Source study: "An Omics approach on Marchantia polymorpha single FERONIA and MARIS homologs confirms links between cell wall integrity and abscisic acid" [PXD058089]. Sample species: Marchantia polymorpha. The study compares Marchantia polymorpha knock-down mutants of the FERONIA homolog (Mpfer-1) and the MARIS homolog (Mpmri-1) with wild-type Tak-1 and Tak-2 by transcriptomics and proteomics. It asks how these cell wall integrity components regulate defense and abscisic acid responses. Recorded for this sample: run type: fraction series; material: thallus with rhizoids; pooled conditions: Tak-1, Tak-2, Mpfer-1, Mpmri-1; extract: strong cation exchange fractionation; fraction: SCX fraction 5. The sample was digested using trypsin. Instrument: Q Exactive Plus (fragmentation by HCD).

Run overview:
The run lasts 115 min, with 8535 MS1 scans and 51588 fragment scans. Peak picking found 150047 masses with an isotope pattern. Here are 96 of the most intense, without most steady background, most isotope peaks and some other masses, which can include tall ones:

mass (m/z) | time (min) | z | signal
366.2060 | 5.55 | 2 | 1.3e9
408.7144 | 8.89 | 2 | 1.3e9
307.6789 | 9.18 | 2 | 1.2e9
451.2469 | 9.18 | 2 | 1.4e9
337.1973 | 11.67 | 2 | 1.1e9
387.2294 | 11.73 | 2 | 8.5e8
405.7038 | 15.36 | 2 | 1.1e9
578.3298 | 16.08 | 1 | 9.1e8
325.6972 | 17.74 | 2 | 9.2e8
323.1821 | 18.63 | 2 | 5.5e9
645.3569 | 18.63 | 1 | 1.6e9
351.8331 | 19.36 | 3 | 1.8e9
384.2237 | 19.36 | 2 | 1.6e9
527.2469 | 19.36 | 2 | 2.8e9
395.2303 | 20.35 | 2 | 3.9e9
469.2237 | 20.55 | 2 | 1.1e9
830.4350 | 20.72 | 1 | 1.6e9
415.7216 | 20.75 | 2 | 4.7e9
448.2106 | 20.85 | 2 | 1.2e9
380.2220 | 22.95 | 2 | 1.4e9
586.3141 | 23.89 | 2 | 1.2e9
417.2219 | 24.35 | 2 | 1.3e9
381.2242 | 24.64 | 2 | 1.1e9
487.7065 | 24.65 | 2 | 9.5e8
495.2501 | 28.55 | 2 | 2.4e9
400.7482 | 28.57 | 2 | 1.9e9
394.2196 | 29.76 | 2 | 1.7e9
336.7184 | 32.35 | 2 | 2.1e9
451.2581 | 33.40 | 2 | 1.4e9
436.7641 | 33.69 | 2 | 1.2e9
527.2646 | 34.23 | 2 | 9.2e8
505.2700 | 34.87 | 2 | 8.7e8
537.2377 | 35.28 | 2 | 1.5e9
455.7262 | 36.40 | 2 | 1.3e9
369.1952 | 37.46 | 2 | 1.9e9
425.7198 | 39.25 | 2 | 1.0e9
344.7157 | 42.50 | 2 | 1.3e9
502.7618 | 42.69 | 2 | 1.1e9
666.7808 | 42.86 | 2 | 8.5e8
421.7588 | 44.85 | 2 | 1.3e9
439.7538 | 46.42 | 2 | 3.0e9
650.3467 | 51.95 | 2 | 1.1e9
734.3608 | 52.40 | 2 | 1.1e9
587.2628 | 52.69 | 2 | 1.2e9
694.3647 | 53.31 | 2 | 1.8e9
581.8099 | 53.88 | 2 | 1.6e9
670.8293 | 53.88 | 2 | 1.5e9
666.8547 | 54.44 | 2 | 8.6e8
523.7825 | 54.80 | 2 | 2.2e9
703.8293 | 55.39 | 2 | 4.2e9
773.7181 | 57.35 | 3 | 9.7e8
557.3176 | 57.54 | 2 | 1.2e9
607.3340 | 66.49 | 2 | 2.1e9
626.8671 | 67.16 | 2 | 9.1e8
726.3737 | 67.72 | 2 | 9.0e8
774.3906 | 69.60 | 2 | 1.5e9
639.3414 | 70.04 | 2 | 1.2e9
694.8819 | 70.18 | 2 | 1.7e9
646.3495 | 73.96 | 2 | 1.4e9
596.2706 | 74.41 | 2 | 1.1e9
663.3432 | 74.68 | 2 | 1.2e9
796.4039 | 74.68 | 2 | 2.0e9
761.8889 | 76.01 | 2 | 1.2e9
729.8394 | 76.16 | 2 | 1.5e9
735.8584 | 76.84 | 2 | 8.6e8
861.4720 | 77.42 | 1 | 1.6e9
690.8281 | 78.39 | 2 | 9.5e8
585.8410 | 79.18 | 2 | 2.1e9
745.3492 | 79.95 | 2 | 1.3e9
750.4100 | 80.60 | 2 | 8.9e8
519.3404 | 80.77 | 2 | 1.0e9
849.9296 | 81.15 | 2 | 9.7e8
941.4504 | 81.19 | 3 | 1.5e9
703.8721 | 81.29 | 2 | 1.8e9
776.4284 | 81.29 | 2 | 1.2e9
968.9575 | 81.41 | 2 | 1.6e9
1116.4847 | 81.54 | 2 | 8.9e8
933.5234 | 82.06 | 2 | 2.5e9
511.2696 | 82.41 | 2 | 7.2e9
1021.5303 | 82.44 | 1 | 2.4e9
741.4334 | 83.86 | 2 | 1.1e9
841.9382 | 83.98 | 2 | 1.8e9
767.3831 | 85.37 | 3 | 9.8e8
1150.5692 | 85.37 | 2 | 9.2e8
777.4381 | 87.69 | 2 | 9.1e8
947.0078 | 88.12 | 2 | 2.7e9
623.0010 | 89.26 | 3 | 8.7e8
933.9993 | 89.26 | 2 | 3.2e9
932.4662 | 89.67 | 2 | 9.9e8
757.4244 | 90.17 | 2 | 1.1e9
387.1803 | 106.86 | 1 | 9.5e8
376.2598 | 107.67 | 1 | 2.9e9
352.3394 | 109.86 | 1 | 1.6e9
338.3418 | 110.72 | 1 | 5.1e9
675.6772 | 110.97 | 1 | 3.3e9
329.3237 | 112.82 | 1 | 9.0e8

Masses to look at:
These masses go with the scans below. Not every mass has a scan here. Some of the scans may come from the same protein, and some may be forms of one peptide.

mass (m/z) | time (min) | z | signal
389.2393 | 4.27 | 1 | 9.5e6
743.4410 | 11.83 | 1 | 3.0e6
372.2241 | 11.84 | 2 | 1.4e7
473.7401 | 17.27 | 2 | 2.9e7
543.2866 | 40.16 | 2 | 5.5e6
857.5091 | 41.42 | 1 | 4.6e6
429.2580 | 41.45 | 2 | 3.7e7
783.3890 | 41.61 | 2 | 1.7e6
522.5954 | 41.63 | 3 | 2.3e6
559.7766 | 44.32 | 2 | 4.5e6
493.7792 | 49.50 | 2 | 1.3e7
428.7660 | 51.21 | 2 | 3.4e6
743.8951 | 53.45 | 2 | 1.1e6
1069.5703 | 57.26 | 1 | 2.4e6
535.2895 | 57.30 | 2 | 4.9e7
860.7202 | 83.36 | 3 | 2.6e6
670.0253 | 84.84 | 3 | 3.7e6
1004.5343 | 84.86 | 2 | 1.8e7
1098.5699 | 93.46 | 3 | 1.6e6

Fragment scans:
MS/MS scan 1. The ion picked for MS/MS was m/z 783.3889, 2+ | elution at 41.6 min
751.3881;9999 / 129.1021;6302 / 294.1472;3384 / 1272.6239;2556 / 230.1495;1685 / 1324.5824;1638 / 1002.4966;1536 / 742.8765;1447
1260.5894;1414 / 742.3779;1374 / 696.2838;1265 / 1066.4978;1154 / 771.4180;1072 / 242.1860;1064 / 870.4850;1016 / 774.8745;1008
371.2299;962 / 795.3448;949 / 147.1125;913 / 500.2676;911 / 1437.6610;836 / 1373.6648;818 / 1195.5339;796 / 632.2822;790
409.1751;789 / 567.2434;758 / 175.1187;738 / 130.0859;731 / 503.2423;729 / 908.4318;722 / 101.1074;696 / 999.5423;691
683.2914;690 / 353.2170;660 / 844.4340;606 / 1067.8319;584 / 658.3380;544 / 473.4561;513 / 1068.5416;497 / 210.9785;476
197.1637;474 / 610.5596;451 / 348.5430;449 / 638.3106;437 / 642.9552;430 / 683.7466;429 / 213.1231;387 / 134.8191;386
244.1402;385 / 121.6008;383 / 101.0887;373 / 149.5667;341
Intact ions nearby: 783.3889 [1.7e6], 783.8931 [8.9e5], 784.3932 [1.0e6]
Peak identities:
y_1: 147.1125
y_2: 294.1472
y_3: 409.1751
y_5: 567.2434
y_6: 696.2838
y_7: 795.3448
y_8: 908.4318
y_10: 1066.4978
y_11: 1195.5339
y_12: 1324.5824
y_13: 1437.6610
b_2: 242.1860
b_3: 371.2299
b_4: 500.2676
b_6: 658.3380
b_7: 771.4180
b_8: 870.4850
b_9: 999.5423
b_12: 1272.6239
y_1-H2O: 129.1021
y_1-NH3: 130.0859
y_2-CH4SO: 230.1495
y_5-CH4SO: 503.2423
y_6-CH4SO: 632.2822
y_8-CH4SO: 844.4340
y_12-CH4SO: 1260.5894
y_13-CH4SO: 1373.6648
b_3-H2O: 353.2170
b_10-H2O: 1068.5416
a_1: 101.1074
prec-CH4SO²⁺: 751.3881
prec-NH3²⁺: 774.8745
Peptide call: KLEEGTLVESADM(ox)K
Reliability: firm, 99%
Source protein: isopentenyl-diphosphate Delta-isomerase (AXG93_745s1210, A0A176VQY4)

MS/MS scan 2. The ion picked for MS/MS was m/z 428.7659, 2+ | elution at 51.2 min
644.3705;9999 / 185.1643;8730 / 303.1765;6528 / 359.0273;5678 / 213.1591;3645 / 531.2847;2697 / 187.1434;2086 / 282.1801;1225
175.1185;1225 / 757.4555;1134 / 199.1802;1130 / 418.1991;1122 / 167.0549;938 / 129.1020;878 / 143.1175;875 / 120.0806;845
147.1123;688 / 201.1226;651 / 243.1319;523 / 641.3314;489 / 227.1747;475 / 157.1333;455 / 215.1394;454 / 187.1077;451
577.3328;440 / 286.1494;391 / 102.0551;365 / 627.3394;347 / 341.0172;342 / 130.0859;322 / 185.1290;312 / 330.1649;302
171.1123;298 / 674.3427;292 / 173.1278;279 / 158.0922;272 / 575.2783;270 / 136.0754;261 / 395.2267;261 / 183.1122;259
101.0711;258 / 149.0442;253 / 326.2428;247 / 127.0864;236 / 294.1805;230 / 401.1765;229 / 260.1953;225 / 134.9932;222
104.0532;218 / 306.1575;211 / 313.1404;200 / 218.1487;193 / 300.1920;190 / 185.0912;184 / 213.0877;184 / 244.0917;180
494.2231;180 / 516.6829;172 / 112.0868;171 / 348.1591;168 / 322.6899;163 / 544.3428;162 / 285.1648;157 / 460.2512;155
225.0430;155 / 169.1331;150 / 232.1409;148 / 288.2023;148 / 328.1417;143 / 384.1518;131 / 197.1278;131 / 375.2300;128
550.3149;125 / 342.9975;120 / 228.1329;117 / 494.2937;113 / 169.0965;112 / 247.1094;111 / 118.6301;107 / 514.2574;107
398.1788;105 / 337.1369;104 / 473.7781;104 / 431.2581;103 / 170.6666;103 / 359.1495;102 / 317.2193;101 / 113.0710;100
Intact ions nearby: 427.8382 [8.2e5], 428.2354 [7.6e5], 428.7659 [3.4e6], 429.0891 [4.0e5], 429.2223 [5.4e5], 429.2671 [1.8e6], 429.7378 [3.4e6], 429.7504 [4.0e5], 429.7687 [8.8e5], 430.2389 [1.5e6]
Peak identities:
y_1: 175.1185
y_2: 303.1765
y_3: 418.1991
y_4: 531.2847
y_5: 644.3705
y_5²⁺: 322.6899
y_6: 757.4555
b_2: 213.1591
b_3: 326.2428
y_1-NH3: 158.0922
y_2-H2O: 285.1648
y_2-NH3: 286.1494
y_3-NH3: 401.1765
y_4-NH3: 514.2574
y_5-NH3: 627.3394
a_2: 185.1643
int. IL-CO: 199.1802
int. IL: 227.1747
int. DQ: 244.0917
immonium Q: 101.0711
immonium R-NH3: 112.0868
Peptide call: VILLDQR
Reliability: firm, 99%
Source protein: AB hydrolase-1 domain-containing protein (Mp_1g14320, A0AAF6AQ23)

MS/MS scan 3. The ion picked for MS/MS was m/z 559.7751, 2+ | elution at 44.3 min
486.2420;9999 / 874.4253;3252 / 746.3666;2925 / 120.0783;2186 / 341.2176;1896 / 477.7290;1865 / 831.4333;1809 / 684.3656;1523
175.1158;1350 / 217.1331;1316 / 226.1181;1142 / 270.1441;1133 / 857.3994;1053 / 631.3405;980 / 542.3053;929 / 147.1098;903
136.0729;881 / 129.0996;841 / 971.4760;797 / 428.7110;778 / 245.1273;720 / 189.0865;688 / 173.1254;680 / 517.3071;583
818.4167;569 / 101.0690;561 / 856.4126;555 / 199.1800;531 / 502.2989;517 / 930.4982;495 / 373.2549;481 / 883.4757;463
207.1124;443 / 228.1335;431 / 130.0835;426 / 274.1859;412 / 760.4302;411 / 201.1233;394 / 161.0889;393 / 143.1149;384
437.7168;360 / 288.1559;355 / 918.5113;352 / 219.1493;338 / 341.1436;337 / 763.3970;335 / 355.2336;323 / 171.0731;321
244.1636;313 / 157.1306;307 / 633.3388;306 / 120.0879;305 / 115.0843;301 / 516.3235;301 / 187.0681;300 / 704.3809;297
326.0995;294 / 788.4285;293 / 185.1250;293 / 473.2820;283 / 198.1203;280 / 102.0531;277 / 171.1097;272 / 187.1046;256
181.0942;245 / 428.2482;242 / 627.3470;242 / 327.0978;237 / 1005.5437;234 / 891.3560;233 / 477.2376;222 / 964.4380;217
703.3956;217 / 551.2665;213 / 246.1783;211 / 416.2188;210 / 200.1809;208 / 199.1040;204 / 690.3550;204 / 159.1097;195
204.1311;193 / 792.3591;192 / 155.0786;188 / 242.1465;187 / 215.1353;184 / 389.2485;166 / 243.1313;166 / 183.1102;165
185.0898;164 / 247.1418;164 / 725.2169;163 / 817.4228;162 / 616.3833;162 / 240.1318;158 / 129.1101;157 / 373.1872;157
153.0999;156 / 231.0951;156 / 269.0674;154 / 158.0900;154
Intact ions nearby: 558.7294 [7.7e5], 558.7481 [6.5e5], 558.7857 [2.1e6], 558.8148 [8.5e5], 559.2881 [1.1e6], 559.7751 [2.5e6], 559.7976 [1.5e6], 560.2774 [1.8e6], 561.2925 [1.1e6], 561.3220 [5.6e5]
Peak identities:
y_1: 175.1158
y_2: 274.1859
y_3: 373.2549
y_4: 502.2989
y_5: 631.3405
y_6: 746.3666
y_7: 874.4253
y_7²⁺: 437.7168
y_8: 971.4760
y_8²⁺: 486.2420
b_2: 245.1273
b_3: 373.1872
y_1-NH3: 158.0900
y_7-H2O: 856.4126
y_7-NH3: 857.3994
y_7-H2O²⁺: 428.7110
y_8-H2O²⁺: 477.2376
y_8-NH3²⁺: 477.7290
a_2: 217.1331
prec-NH3²⁺: 551.2665
int. PQ: 226.1181
int. PQD: 341.1436
immonium F: 120.0783
Peptide call: FPQDEEVVR
Reliability: firm, 99%
Source protein: AB hydrolase-1 domain-containing protein (Mp_1g14320, A0AAF6AQ23)

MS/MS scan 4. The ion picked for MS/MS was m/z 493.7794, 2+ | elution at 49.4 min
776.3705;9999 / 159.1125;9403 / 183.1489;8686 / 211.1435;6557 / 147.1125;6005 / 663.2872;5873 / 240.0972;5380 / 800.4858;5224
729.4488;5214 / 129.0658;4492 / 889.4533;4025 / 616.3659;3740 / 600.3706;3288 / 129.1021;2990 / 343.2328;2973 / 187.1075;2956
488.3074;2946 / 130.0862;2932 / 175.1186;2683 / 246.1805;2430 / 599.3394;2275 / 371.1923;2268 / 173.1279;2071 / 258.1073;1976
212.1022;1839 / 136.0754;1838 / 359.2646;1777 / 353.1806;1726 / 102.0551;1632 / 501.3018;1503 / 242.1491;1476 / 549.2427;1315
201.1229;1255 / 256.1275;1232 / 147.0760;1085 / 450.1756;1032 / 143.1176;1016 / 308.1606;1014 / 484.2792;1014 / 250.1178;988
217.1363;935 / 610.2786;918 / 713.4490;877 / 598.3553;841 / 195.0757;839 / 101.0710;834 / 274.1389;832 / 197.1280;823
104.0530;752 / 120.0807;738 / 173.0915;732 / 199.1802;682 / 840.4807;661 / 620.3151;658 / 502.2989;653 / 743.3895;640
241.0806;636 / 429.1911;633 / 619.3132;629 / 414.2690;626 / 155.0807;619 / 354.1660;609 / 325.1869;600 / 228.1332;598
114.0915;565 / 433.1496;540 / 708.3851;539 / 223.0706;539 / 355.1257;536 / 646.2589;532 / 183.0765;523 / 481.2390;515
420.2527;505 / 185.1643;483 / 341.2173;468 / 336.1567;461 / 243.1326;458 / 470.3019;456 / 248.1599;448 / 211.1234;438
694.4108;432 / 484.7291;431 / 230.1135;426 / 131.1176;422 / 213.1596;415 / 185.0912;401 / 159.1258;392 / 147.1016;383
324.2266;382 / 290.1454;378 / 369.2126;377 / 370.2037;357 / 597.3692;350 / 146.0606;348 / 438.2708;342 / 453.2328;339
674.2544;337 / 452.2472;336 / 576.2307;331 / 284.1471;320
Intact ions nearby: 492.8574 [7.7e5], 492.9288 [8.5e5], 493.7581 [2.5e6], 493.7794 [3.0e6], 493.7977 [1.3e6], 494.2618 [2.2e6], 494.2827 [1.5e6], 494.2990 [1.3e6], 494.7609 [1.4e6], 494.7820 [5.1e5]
Peak identities:
y_1: 147.1125
y_2: 246.1805
y_3: 359.2646
y_4: 488.3074
y_5: 616.3659
y_6: 729.4488
b_2: 258.1073
b_3: 371.1923
y_1-H2O: 129.1021
y_1-NH3: 130.0862
y_5-H2O: 598.3553
y_5-NH3: 599.3394
y_7-NH3: 840.4807
y_7-H2O²⁺: 420.2527
b_2-H2O: 240.0972
b_2-NH3: 241.0806
b_3-H2O: 353.1806
b_3-NH3: 354.1660
b_4-H2O: 481.2390
b_5-H2O: 610.2786
a_1: 102.0551
a_2: 230.1135
int. LQEL: 484.2792
immonium Q: 101.0710
Peptide call: EQLQELVK
Reliability: firm, 99%
Source protein: isopentenyl-diphosphate Delta-isomerase (AXG93_745s1210, A0A176VQY4)

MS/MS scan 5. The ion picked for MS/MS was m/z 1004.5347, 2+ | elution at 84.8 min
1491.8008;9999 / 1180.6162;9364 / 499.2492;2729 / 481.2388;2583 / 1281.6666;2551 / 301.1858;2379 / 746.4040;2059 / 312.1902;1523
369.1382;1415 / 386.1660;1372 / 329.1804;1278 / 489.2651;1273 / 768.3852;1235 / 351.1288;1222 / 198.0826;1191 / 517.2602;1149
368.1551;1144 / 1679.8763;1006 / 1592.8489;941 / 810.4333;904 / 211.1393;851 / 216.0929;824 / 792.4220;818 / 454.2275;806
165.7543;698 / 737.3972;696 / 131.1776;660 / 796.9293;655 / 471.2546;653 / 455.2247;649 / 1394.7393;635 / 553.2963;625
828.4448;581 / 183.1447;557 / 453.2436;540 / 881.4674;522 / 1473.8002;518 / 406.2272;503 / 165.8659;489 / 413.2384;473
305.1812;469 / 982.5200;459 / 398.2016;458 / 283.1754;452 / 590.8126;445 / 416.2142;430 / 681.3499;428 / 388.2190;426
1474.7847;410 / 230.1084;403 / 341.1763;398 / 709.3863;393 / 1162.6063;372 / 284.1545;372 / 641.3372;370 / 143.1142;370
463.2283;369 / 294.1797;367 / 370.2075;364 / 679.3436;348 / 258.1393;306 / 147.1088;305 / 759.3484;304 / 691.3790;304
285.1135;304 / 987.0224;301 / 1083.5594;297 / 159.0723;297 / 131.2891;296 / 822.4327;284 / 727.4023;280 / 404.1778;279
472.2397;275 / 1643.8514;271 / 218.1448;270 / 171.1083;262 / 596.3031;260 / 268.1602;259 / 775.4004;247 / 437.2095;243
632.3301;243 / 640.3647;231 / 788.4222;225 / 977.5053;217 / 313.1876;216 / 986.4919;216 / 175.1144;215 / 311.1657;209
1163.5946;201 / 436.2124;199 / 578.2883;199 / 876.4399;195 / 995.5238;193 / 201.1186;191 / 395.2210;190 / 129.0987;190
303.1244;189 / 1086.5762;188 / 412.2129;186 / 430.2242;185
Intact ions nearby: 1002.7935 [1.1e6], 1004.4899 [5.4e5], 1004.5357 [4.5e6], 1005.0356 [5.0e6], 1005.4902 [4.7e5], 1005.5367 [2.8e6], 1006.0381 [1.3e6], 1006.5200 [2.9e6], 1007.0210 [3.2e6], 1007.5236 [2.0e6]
Peak identities:
y_3: 305.1812
y_4: 406.2272
y_5: 553.2963
y_6: 681.3499
y_7: 768.3852
y_8: 881.4674
y_9: 982.5200
y_10: 1083.5594
y_11: 1180.6162
y_11²⁺: 590.8126
y_12: 1281.6666
y_12²⁺: 641.3372
y_13: 1394.7393
y_14: 1491.8008
y_14²⁺: 746.4040
y_15: 1592.8489
y_15²⁺: 796.9293
y_16: 1679.8763
b_4: 329.1804
b_5: 416.2142
b_6: 517.2602
b_8: 727.4023
b_9: 828.4448
y_4-H2O: 388.2190
y_11-H2O: 1162.6063
y_11-NH3: 1163.5946
y_12-H2O²⁺: 632.3301
y_14-H2O: 1473.8002
y_14-NH3: 1474.7847
y_14-H2O²⁺: 737.3972
y_15-NH3²⁺: 788.4222
b_4-H2O: 311.1657
b_5-H2O: 398.2016
b_6-H2O: 499.2492
b_7-H2O: 596.3031
b_8-H2O: 709.3863
b_9-H2O: 810.4333
a_4: 301.1858
a_6: 489.2651
prec-H2O²⁺: 995.5238
int. TPL-H2O: 294.1797
int. TPL: 312.1902
int. TPLT: 413.2384
Peptide call: GTGLSTPLTPTTLSQFTSAK
Reliability: firm, 99%
Source protein: AB hydrolase-1 domain-containing protein (Mp_1g14320, A0AAF6AQ23)

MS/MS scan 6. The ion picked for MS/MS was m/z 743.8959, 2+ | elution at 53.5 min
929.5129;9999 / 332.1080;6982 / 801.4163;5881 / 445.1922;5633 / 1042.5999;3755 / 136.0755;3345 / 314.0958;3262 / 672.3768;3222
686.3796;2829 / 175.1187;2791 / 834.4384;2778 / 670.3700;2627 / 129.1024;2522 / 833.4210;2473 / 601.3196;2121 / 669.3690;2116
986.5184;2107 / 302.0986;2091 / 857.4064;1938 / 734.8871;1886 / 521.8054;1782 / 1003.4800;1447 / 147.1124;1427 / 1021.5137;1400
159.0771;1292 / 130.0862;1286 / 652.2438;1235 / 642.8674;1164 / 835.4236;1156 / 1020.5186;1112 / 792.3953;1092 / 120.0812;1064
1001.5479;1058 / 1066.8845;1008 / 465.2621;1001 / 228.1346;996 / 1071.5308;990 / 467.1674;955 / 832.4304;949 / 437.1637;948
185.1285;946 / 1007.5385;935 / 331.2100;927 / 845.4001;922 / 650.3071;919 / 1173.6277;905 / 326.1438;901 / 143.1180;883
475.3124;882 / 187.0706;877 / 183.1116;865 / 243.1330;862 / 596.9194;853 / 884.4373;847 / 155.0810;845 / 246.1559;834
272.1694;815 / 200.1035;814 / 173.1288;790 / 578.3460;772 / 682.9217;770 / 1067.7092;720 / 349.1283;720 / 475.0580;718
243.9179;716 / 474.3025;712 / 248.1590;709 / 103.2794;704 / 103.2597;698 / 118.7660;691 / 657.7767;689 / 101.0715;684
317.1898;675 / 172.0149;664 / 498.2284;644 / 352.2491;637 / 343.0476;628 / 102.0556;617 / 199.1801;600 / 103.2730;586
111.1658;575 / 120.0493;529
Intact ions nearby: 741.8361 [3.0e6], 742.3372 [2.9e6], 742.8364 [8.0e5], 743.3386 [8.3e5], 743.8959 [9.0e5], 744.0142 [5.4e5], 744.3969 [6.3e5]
Peak identities:
y_1: 175.1187
y_3: 331.2100
y_6: 672.3768
y_7: 801.4163
y_8: 929.5129
y_8²⁺: 465.2621
y_9: 1042.5999
y_9²⁺: 521.8054
y_10²⁺: 578.3460
y_11²⁺: 642.8674
b_3: 332.1080
b_4: 445.1922
b_6: 686.3796
b_3-H2O: 314.0958
prec-H2O²⁺: 734.8871
int. NL: 228.1346
int. EL: 243.1330
immonium E: 102.0556
Peptide call: DSELIKENNLGVR
Reliability: firm, 99%
Source protein: isopentenyl-diphosphate Delta-isomerase (AXG93_745s1210, A0A176VQY4)

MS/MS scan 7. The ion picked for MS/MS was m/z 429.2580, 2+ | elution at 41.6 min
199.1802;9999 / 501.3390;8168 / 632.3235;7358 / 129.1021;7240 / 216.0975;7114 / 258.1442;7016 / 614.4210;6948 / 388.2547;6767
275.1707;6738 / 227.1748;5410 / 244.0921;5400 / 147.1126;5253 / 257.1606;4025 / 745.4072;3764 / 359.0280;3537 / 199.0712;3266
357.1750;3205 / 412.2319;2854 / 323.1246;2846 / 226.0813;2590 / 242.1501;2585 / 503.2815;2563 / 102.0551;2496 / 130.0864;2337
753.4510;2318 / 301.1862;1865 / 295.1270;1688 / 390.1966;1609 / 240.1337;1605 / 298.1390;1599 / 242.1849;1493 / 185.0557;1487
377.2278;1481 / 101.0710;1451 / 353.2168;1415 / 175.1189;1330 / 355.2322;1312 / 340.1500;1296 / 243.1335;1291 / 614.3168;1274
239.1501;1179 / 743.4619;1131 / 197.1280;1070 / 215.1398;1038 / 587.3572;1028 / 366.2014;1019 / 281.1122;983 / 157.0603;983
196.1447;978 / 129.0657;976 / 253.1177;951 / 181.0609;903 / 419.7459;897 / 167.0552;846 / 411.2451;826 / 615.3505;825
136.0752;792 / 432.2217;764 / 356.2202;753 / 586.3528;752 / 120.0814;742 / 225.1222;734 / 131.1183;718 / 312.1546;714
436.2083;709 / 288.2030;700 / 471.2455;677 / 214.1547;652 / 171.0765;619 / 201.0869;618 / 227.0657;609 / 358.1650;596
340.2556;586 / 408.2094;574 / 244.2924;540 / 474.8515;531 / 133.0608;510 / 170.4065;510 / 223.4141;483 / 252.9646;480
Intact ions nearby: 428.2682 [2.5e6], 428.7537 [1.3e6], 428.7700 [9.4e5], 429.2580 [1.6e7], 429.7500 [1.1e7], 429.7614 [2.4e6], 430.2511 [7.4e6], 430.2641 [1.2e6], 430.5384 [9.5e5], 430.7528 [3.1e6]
Peak identities:
y_1: 147.1126
y_2: 275.1707
y_3: 388.2547
y_4: 501.3390
y_5: 614.4210
y_6: 743.4619
b_2: 244.0921
b_3: 357.1750
y_1-H2O: 129.1021
y_1-NH3: 130.0864
y_2-H2O: 257.1606
y_2-NH3: 258.1442
b_2-H2O: 226.0813
b_2-NH3: 227.0657
b_3-NH3: 340.1500
a_2: 216.0975
int. LLL: 340.2556
int. LLQ: 355.2322
int. ELL: 356.2202
immonium Q: 101.0710
immonium E: 102.0551
Peptide call: NELLLQK
Reliability: firm, 99%
Source protein: isopentenyl-diphosphate Delta-isomerase (AXG93_745s1210, A0A176VQY4)

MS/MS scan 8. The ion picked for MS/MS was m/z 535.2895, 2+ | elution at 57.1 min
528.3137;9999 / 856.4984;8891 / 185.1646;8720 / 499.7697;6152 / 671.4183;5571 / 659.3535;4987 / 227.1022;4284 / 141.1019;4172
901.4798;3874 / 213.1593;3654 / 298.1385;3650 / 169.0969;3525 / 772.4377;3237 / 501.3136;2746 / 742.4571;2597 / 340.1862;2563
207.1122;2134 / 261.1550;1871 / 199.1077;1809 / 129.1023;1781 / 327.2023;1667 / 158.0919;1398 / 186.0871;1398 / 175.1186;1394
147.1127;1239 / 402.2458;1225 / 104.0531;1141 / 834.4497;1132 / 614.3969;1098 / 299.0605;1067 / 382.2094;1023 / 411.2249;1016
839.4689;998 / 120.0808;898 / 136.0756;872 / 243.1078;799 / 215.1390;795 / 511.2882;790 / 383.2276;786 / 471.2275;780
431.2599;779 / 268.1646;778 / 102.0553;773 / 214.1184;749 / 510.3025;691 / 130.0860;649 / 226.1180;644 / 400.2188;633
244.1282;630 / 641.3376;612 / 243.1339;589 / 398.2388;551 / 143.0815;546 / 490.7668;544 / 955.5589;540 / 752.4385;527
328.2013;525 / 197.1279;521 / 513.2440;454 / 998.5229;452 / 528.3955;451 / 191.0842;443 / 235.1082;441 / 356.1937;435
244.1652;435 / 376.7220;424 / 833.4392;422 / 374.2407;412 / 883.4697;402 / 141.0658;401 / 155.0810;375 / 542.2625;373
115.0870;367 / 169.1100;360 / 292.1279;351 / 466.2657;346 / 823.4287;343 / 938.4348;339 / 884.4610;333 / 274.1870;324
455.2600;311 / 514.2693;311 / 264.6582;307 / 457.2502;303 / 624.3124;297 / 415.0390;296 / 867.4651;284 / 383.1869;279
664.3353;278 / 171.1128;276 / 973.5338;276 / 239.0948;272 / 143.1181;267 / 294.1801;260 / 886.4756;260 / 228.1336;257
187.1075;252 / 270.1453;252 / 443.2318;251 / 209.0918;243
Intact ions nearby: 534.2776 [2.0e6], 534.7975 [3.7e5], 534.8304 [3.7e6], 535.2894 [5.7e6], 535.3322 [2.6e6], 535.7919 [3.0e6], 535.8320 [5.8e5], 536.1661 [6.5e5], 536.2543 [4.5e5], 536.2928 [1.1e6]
Peak identities:
y_1: 147.1127
y_2: 261.1550
y_3: 374.2407
y_4: 431.2599
y_5: 528.3137
y_5²⁺: 264.6582
y_6: 659.3535
y_7: 772.4377
y_8: 901.4798
y_9: 998.5229
y_9²⁺: 499.7697
b_2: 169.0969
b_3: 298.1385
b_4: 411.2249
b_5: 542.2625
y_1-H2O: 129.1023
y_1-NH3: 130.0860
y_2-NH3: 244.1282
y_5-NH3: 511.2882
y_8-H2O: 883.4697
y_8-NH3: 884.4610
y_9-H2O²⁺: 490.7668
a_2: 141.1019
a_3: 270.1453
a_4: 383.2276
a_5: 514.2693
int. PGL: 268.1646
int. PEI: 340.1862
int. PGLN: 382.2094
int. PEIM: 471.2275
immonium E: 102.0553
immonium M: 104.0531
Peptide call: APEIMPGLNK
Reliability: firm, 99%
Source protein: B12D protein (Mp_3g04470, A0AAF6AXE0)
Further peaks fit a co-eluting peptide: LVNAGIVQVR, charge 2, m/z 534.83; its peaks: y_1 175.1186, b_2 213.1593, y_2 274.1870, b_3 327.2023, b_4 398.2388, y_3 402.2458, b_5 455.2600, y_4 501.3136, y_5 614.3969, y_6 671.4183, y_7 742.4571, y_8 856.4984

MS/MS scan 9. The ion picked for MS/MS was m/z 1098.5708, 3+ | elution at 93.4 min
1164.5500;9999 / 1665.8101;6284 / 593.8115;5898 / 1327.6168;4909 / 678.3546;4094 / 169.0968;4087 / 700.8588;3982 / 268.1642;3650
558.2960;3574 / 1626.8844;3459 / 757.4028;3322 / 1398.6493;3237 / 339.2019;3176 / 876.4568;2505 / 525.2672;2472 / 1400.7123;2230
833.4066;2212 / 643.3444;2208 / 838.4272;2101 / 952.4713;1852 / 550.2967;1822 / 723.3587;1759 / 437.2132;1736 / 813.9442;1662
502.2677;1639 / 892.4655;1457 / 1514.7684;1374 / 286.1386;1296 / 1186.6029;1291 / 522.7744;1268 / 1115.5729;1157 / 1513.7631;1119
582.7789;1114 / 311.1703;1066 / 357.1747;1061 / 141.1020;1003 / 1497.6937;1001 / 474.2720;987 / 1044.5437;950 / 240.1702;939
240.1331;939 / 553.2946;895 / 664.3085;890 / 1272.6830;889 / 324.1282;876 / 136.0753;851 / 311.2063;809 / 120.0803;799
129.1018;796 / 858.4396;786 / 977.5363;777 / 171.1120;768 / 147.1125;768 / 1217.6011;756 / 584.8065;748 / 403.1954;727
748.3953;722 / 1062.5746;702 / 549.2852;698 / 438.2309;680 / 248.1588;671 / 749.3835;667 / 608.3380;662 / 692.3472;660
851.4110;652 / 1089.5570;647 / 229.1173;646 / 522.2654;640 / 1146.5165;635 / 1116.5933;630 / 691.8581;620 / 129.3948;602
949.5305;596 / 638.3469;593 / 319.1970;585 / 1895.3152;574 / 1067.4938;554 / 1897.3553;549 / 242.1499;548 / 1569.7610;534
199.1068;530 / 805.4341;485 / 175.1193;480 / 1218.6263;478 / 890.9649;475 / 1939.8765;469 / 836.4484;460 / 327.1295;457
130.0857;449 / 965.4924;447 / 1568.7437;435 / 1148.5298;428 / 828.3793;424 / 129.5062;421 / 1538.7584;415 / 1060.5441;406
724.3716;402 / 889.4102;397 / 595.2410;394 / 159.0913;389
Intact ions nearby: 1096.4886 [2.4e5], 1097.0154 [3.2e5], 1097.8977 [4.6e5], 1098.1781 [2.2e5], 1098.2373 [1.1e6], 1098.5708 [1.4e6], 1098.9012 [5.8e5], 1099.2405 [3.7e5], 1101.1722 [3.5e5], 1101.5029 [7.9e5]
Peak identities:
y_1: 147.1125
y_2: 248.1588
y_3: 319.1970
y_5: 553.2946
y_8: 838.4272
y_9: 952.4713
y_10: 1067.4938
y_11: 1164.5500
y_11²⁺: 582.7789
y_12: 1327.6168
y_12²⁺: 664.3085
y_13: 1398.6493
y_15: 1568.7437
y_16: 1665.8101
y_16²⁺: 833.4066
b_3: 324.1282
b_4: 437.2132
b_5: 550.2967
b_6: 678.3546
b_8: 876.4568
b_10: 1044.5437
b_10²⁺: 522.7744
b_11: 1115.5729
b_11²⁺: 558.2960
b_12²⁺: 593.8115
b_13²⁺: 643.3444
b_14: 1400.7123
b_14²⁺: 700.8588
b_15²⁺: 757.4028
b_16: 1626.8844
b_16²⁺: 813.9442
y_1-H2O: 129.1018
y_1-NH3: 130.0857
y_7-H2O: 723.3587
b_8-H2O: 858.4396
b_11-H2O²⁺: 549.2852
b_12-H2O²⁺: 584.8065
b_14-H2O²⁺: 691.8581
b_14-NH3²⁺: 692.3472
b_15-H2O²⁺: 748.3953
b_16-NH3²⁺: 805.4341
b_24-H2O²⁺: 1218.6263
b_30-H2O²⁺: 1513.7631
int. PA-CO: 141.1020
int. PA: 169.0968
int. AV: 171.1120
int. PT: 199.1068
int. DL: 229.1173
int. PAA: 240.1331
int. LQ: 242.1499
int. PAV: 268.1642
int. AVD: 286.1386
int. PAAA: 311.1703
int. PDN: 327.1295
int. LQP: 339.2019
int. AAVD: 357.1747
int. PTPAA: 438.2309
int. PAVAY: 502.2677
int. PAAAVD: 525.2672
immonium F: 120.0803
immonium Y: 136.0753
Peptide call: DAHILQPTPAAAVDLLPAVAYPDNPSTSFATK isolated at M+2
Reliability: firm, 99%
Source protein: Anaphase-promoting complex subunit 4 WD40 domain-containing protein (Mp_1g01360, A0AAF6AKA5)

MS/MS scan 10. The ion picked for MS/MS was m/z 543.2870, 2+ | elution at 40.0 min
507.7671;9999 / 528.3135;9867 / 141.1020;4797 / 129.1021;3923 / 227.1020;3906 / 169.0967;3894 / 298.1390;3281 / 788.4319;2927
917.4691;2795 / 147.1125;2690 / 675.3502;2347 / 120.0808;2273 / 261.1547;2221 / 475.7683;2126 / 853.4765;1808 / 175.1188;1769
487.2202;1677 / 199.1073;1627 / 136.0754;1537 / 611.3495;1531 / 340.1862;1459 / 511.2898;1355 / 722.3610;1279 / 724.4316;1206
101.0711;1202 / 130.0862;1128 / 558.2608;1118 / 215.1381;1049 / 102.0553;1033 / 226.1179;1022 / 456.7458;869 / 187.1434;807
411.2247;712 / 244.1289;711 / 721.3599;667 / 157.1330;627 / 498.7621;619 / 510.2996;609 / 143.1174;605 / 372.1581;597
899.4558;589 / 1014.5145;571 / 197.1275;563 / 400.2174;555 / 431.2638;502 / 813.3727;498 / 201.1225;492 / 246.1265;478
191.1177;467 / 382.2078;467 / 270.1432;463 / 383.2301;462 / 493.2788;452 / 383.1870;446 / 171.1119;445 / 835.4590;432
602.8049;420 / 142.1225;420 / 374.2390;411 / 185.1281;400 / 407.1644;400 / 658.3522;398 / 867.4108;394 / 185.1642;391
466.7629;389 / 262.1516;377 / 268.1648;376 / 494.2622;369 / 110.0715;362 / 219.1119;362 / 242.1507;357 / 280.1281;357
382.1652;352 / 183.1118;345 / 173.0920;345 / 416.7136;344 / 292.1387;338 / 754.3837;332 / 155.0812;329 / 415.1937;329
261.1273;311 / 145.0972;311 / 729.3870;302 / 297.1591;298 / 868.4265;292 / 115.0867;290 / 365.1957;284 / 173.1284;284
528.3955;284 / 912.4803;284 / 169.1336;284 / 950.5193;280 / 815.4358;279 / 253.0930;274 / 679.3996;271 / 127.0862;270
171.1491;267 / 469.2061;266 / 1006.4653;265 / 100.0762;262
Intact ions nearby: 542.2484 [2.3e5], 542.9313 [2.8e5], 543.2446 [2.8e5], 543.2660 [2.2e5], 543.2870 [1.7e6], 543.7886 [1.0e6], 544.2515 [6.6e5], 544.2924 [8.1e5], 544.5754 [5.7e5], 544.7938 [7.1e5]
Relative to scan 8, the neutral mass is about 16.00 Da heavier. The peaks in common include scan 8's b_2, b_3, b_4, y_1, y_2, y_3, y_4 and y_5. Shifted by that mass, divided by the ion's charge: scan 8's b_5 to 558.2608, y_6 to 675.3502, y_7 to 788.4319, y_8 to 917.4691, y_9²⁺ to 507.7671.
Peak identities:
y_1: 147.1125
y_2: 261.1547
y_3: 374.2390
y_4: 431.2638
y_5: 528.3135
y_6: 675.3502
y_7: 788.4319
y_8: 917.4691
y_9²⁺: 507.7671
b_2: 169.0967
b_3: 298.1390
b_4: 411.2247
b_5: 558.2608
y_1-H2O: 129.1021
y_1-NH3: 130.0862
y_2-NH3: 244.1289
y_5-NH3: 511.2898
y_6-CH4SO: 611.3495
y_7-CH4SO: 724.4316
y_8-CH4SO: 853.4765
y_8-H2O: 899.4558
y_9-CH4SO²⁺: 475.7683
y_9-H2O²⁺: 498.7621
b_3-H2O: 280.1281
b_5-CH4SO: 494.2622
a_2: 141.1020
a_3: 270.1432
a_4: 383.2301
int. PG-CO: 127.0862
int. GL-CO: 143.1174
int. PG: 155.0812
int. GL: 171.1119
int. PE-CO: 199.1073
int. PE: 227.1020
int. IM(ox): 261.1273
int. PGL: 268.1648
int. PEI: 340.1862
int. PGLN: 382.2078
int. PEIM(ox): 487.2202
immonium E: 102.0553
Peptide call: APEIM(ox)PGLNK
Reliability: firm, 99%
Source protein: B12D protein (Mp_3g04470, A0AAF6AXE0)

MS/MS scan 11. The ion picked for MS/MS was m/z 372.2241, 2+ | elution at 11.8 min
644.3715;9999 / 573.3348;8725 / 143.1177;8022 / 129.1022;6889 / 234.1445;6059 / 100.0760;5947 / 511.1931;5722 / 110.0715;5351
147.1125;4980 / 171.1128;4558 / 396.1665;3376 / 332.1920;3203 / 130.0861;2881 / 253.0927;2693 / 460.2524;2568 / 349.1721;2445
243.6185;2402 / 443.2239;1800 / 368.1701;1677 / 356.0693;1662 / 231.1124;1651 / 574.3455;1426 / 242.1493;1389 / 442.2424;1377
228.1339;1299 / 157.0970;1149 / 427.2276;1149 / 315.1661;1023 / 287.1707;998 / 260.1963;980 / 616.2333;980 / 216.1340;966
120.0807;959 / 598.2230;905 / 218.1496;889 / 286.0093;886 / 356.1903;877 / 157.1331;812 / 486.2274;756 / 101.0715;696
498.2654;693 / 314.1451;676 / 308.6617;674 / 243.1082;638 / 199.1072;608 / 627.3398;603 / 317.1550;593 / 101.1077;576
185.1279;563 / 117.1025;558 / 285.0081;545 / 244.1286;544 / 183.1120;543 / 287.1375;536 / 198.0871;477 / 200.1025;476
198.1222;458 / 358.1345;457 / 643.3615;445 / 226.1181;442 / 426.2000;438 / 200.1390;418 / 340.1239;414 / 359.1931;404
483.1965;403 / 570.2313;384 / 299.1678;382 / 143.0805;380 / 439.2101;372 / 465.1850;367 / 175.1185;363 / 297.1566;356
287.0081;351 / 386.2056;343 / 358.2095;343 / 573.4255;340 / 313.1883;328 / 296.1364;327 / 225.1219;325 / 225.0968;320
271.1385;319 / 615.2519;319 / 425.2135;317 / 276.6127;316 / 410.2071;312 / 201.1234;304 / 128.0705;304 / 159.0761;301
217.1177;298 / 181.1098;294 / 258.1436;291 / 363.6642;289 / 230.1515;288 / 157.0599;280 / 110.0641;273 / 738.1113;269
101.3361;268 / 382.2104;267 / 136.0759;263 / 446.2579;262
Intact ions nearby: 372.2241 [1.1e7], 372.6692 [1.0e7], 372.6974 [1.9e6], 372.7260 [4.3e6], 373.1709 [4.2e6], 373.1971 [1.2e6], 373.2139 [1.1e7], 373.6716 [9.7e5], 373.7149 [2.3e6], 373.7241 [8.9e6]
Peak identities:
y_1: 147.1125
y_2: 218.1496
y_3: 332.1920
y_4: 460.2524
y_5: 573.3348
y_5²⁺: 287.1707
y_6: 644.3715
b_2: 171.1128
y_1-H2O: 129.1022
y_1-NH3: 130.0861
y_2-H2O: 200.1390
y_2-NH3: 201.1234
y_3-NH3: 315.1661
y_4-H2O: 442.2424
y_4-NH3: 443.2239
y_6-NH3: 627.3398
a_2: 143.1177
int. ALQ: 313.1883
int. QNA: 314.1451
int. LQN: 356.1903
int. ALQN: 427.2276
immonium Q: 101.0715
immonium K: 101.1077
Peptide call: VALQNAK
Reliability: firm, 99%
Source protein: AB hydrolase-1 domain-containing protein (Mp_1g14320, A0AAF6AQ23)

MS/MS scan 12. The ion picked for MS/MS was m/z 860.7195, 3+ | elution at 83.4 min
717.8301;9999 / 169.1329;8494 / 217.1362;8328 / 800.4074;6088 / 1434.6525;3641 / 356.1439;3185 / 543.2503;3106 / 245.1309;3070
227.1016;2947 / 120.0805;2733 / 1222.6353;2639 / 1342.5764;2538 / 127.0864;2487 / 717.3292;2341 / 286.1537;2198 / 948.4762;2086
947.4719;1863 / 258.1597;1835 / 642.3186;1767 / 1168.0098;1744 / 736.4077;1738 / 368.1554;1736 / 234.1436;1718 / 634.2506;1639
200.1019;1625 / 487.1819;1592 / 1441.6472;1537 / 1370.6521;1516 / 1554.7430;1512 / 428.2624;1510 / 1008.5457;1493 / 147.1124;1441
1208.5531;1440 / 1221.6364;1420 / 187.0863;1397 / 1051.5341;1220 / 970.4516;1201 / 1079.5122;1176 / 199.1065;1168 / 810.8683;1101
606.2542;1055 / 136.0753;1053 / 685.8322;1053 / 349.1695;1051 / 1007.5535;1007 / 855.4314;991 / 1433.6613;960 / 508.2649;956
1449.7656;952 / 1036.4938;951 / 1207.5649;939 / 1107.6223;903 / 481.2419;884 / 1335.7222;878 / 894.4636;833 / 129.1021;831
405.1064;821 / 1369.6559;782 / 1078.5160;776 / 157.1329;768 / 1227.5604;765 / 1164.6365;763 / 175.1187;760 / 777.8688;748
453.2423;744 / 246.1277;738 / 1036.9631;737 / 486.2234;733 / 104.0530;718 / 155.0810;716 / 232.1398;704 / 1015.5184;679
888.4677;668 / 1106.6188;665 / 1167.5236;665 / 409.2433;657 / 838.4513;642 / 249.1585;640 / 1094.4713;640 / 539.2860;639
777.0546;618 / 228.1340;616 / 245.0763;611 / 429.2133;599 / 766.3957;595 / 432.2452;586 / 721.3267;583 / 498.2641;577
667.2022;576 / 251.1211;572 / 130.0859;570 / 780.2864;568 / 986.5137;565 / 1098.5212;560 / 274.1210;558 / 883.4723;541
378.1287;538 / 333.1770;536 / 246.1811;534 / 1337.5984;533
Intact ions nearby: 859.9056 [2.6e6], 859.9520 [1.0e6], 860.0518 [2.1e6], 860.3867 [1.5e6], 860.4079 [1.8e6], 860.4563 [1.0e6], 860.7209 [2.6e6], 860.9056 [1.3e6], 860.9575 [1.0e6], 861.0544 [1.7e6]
Peak identities:
y_1: 147.1124
y_2: 234.1436
y_3: 349.1695
y_4: 486.2234
y_5: 543.2503
y_6: 642.3186
y_8: 855.4314
y_9: 970.4516
y_10: 1098.5212
y_11: 1227.5604
y_12: 1342.5764
y_13: 1441.6472
y_13²⁺: 721.3267
y_14: 1554.7430
y_14²⁺: 777.8688
y_20²⁺: 1167.5236
b_2: 245.1309
y_1-H2O: 129.1021
y_1-NH3: 130.0859
a_2: 217.1362
int. FDD: 378.1287
int. DEC(cam): 405.1064
immonium M: 104.0530
immonium F: 120.0805
Peptide call: LMFDDEC(cam)ILVDEQDNVVGHDSK isolated at M+2
Reliability: firm, 99%
Source protein: isopentenyl-diphosphate Delta-isomerase (AXG93_745s1210, A0A176VQY4)

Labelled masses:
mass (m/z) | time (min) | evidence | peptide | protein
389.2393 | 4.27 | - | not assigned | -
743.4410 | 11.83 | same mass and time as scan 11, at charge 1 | VALQNAK | AB hydrolase-1 domain-containing protein (A0AAF6AQ23)
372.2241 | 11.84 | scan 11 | VALQNAK | AB hydrolase-1 domain-containing protein (A0AAF6AQ23)
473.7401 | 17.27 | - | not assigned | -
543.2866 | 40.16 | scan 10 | APEIM(ox)PGLNK | B12D protein (A0AAF6AXE0)
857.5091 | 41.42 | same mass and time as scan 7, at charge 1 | NELLLQK | isopentenyl-diphosphate Delta-isomerase (A0A176VQY4)
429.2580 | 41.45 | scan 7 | NELLLQK | isopentenyl-diphosphate Delta-isomerase (A0A176VQY4)
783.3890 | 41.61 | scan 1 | KLEEGTLVESADM(ox)K | isopentenyl-diphosphate Delta-isomerase (A0A176VQY4)
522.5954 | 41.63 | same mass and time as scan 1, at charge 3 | KLEEGTLVESADM(ox)K | isopentenyl-diphosphate Delta-isomerase (A0A176VQY4)
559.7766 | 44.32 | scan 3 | FPQDEEVVR | AB hydrolase-1 domain-containing protein (A0AAF6AQ23)
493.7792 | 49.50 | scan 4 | EQLQELVK | isopentenyl-diphosphate Delta-isomerase (A0A176VQY4)
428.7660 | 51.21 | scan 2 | VILLDQR | AB hydrolase-1 domain-containing protein (A0AAF6AQ23)
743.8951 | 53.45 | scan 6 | DSELIKENNLGVR | isopentenyl-diphosphate Delta-isomerase (A0A176VQY4)
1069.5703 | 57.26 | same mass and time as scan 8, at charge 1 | APEIMPGLNK | B12D protein (A0AAF6AXE0)
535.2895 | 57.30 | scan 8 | APEIMPGLNK | B12D protein (A0AAF6AXE0)
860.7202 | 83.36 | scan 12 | LMFDDEC(cam)ILVDEQDNVVGHDSK isolated at M+2 | isopentenyl-diphosphate Delta-isomerase (A0A176VQY4)
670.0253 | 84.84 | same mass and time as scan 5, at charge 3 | GTGLSTPLTPTTLSQFTSAK | AB hydrolase-1 domain-containing protein (A0AAF6AQ23)
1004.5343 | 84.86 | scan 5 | GTGLSTPLTPTTLSQFTSAK | AB hydrolase-1 domain-containing protein (A0AAF6AQ23)
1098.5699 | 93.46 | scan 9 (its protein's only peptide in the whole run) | DAHILQPTPAAAVDLLPAVAYPDNPSTSFATK isolated at M+2 | Anaphase-promoting complex subunit 4 WD40 domain-containing protein (A0AAF6AKA5) (rests on one peptide)

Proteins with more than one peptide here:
- Scans 1, 4, 6, 7 and 12: 5 peptides of isopentenyl-diphosphate Delta-isomerase (AXG93_745s1210, A0A176VQY4). These scans cover residues 124-145, 173-179, 203-215, 287-294 and 323-336 of its 341 residues.
- Scans 2, 3, 5 and 11: 4 peptides of AB hydrolase-1 domain-containing protein (Mp_1g14320, A0AAF6AQ23). These scans cover residues 213-239, 323-329 and 334-342 of its 577 residues.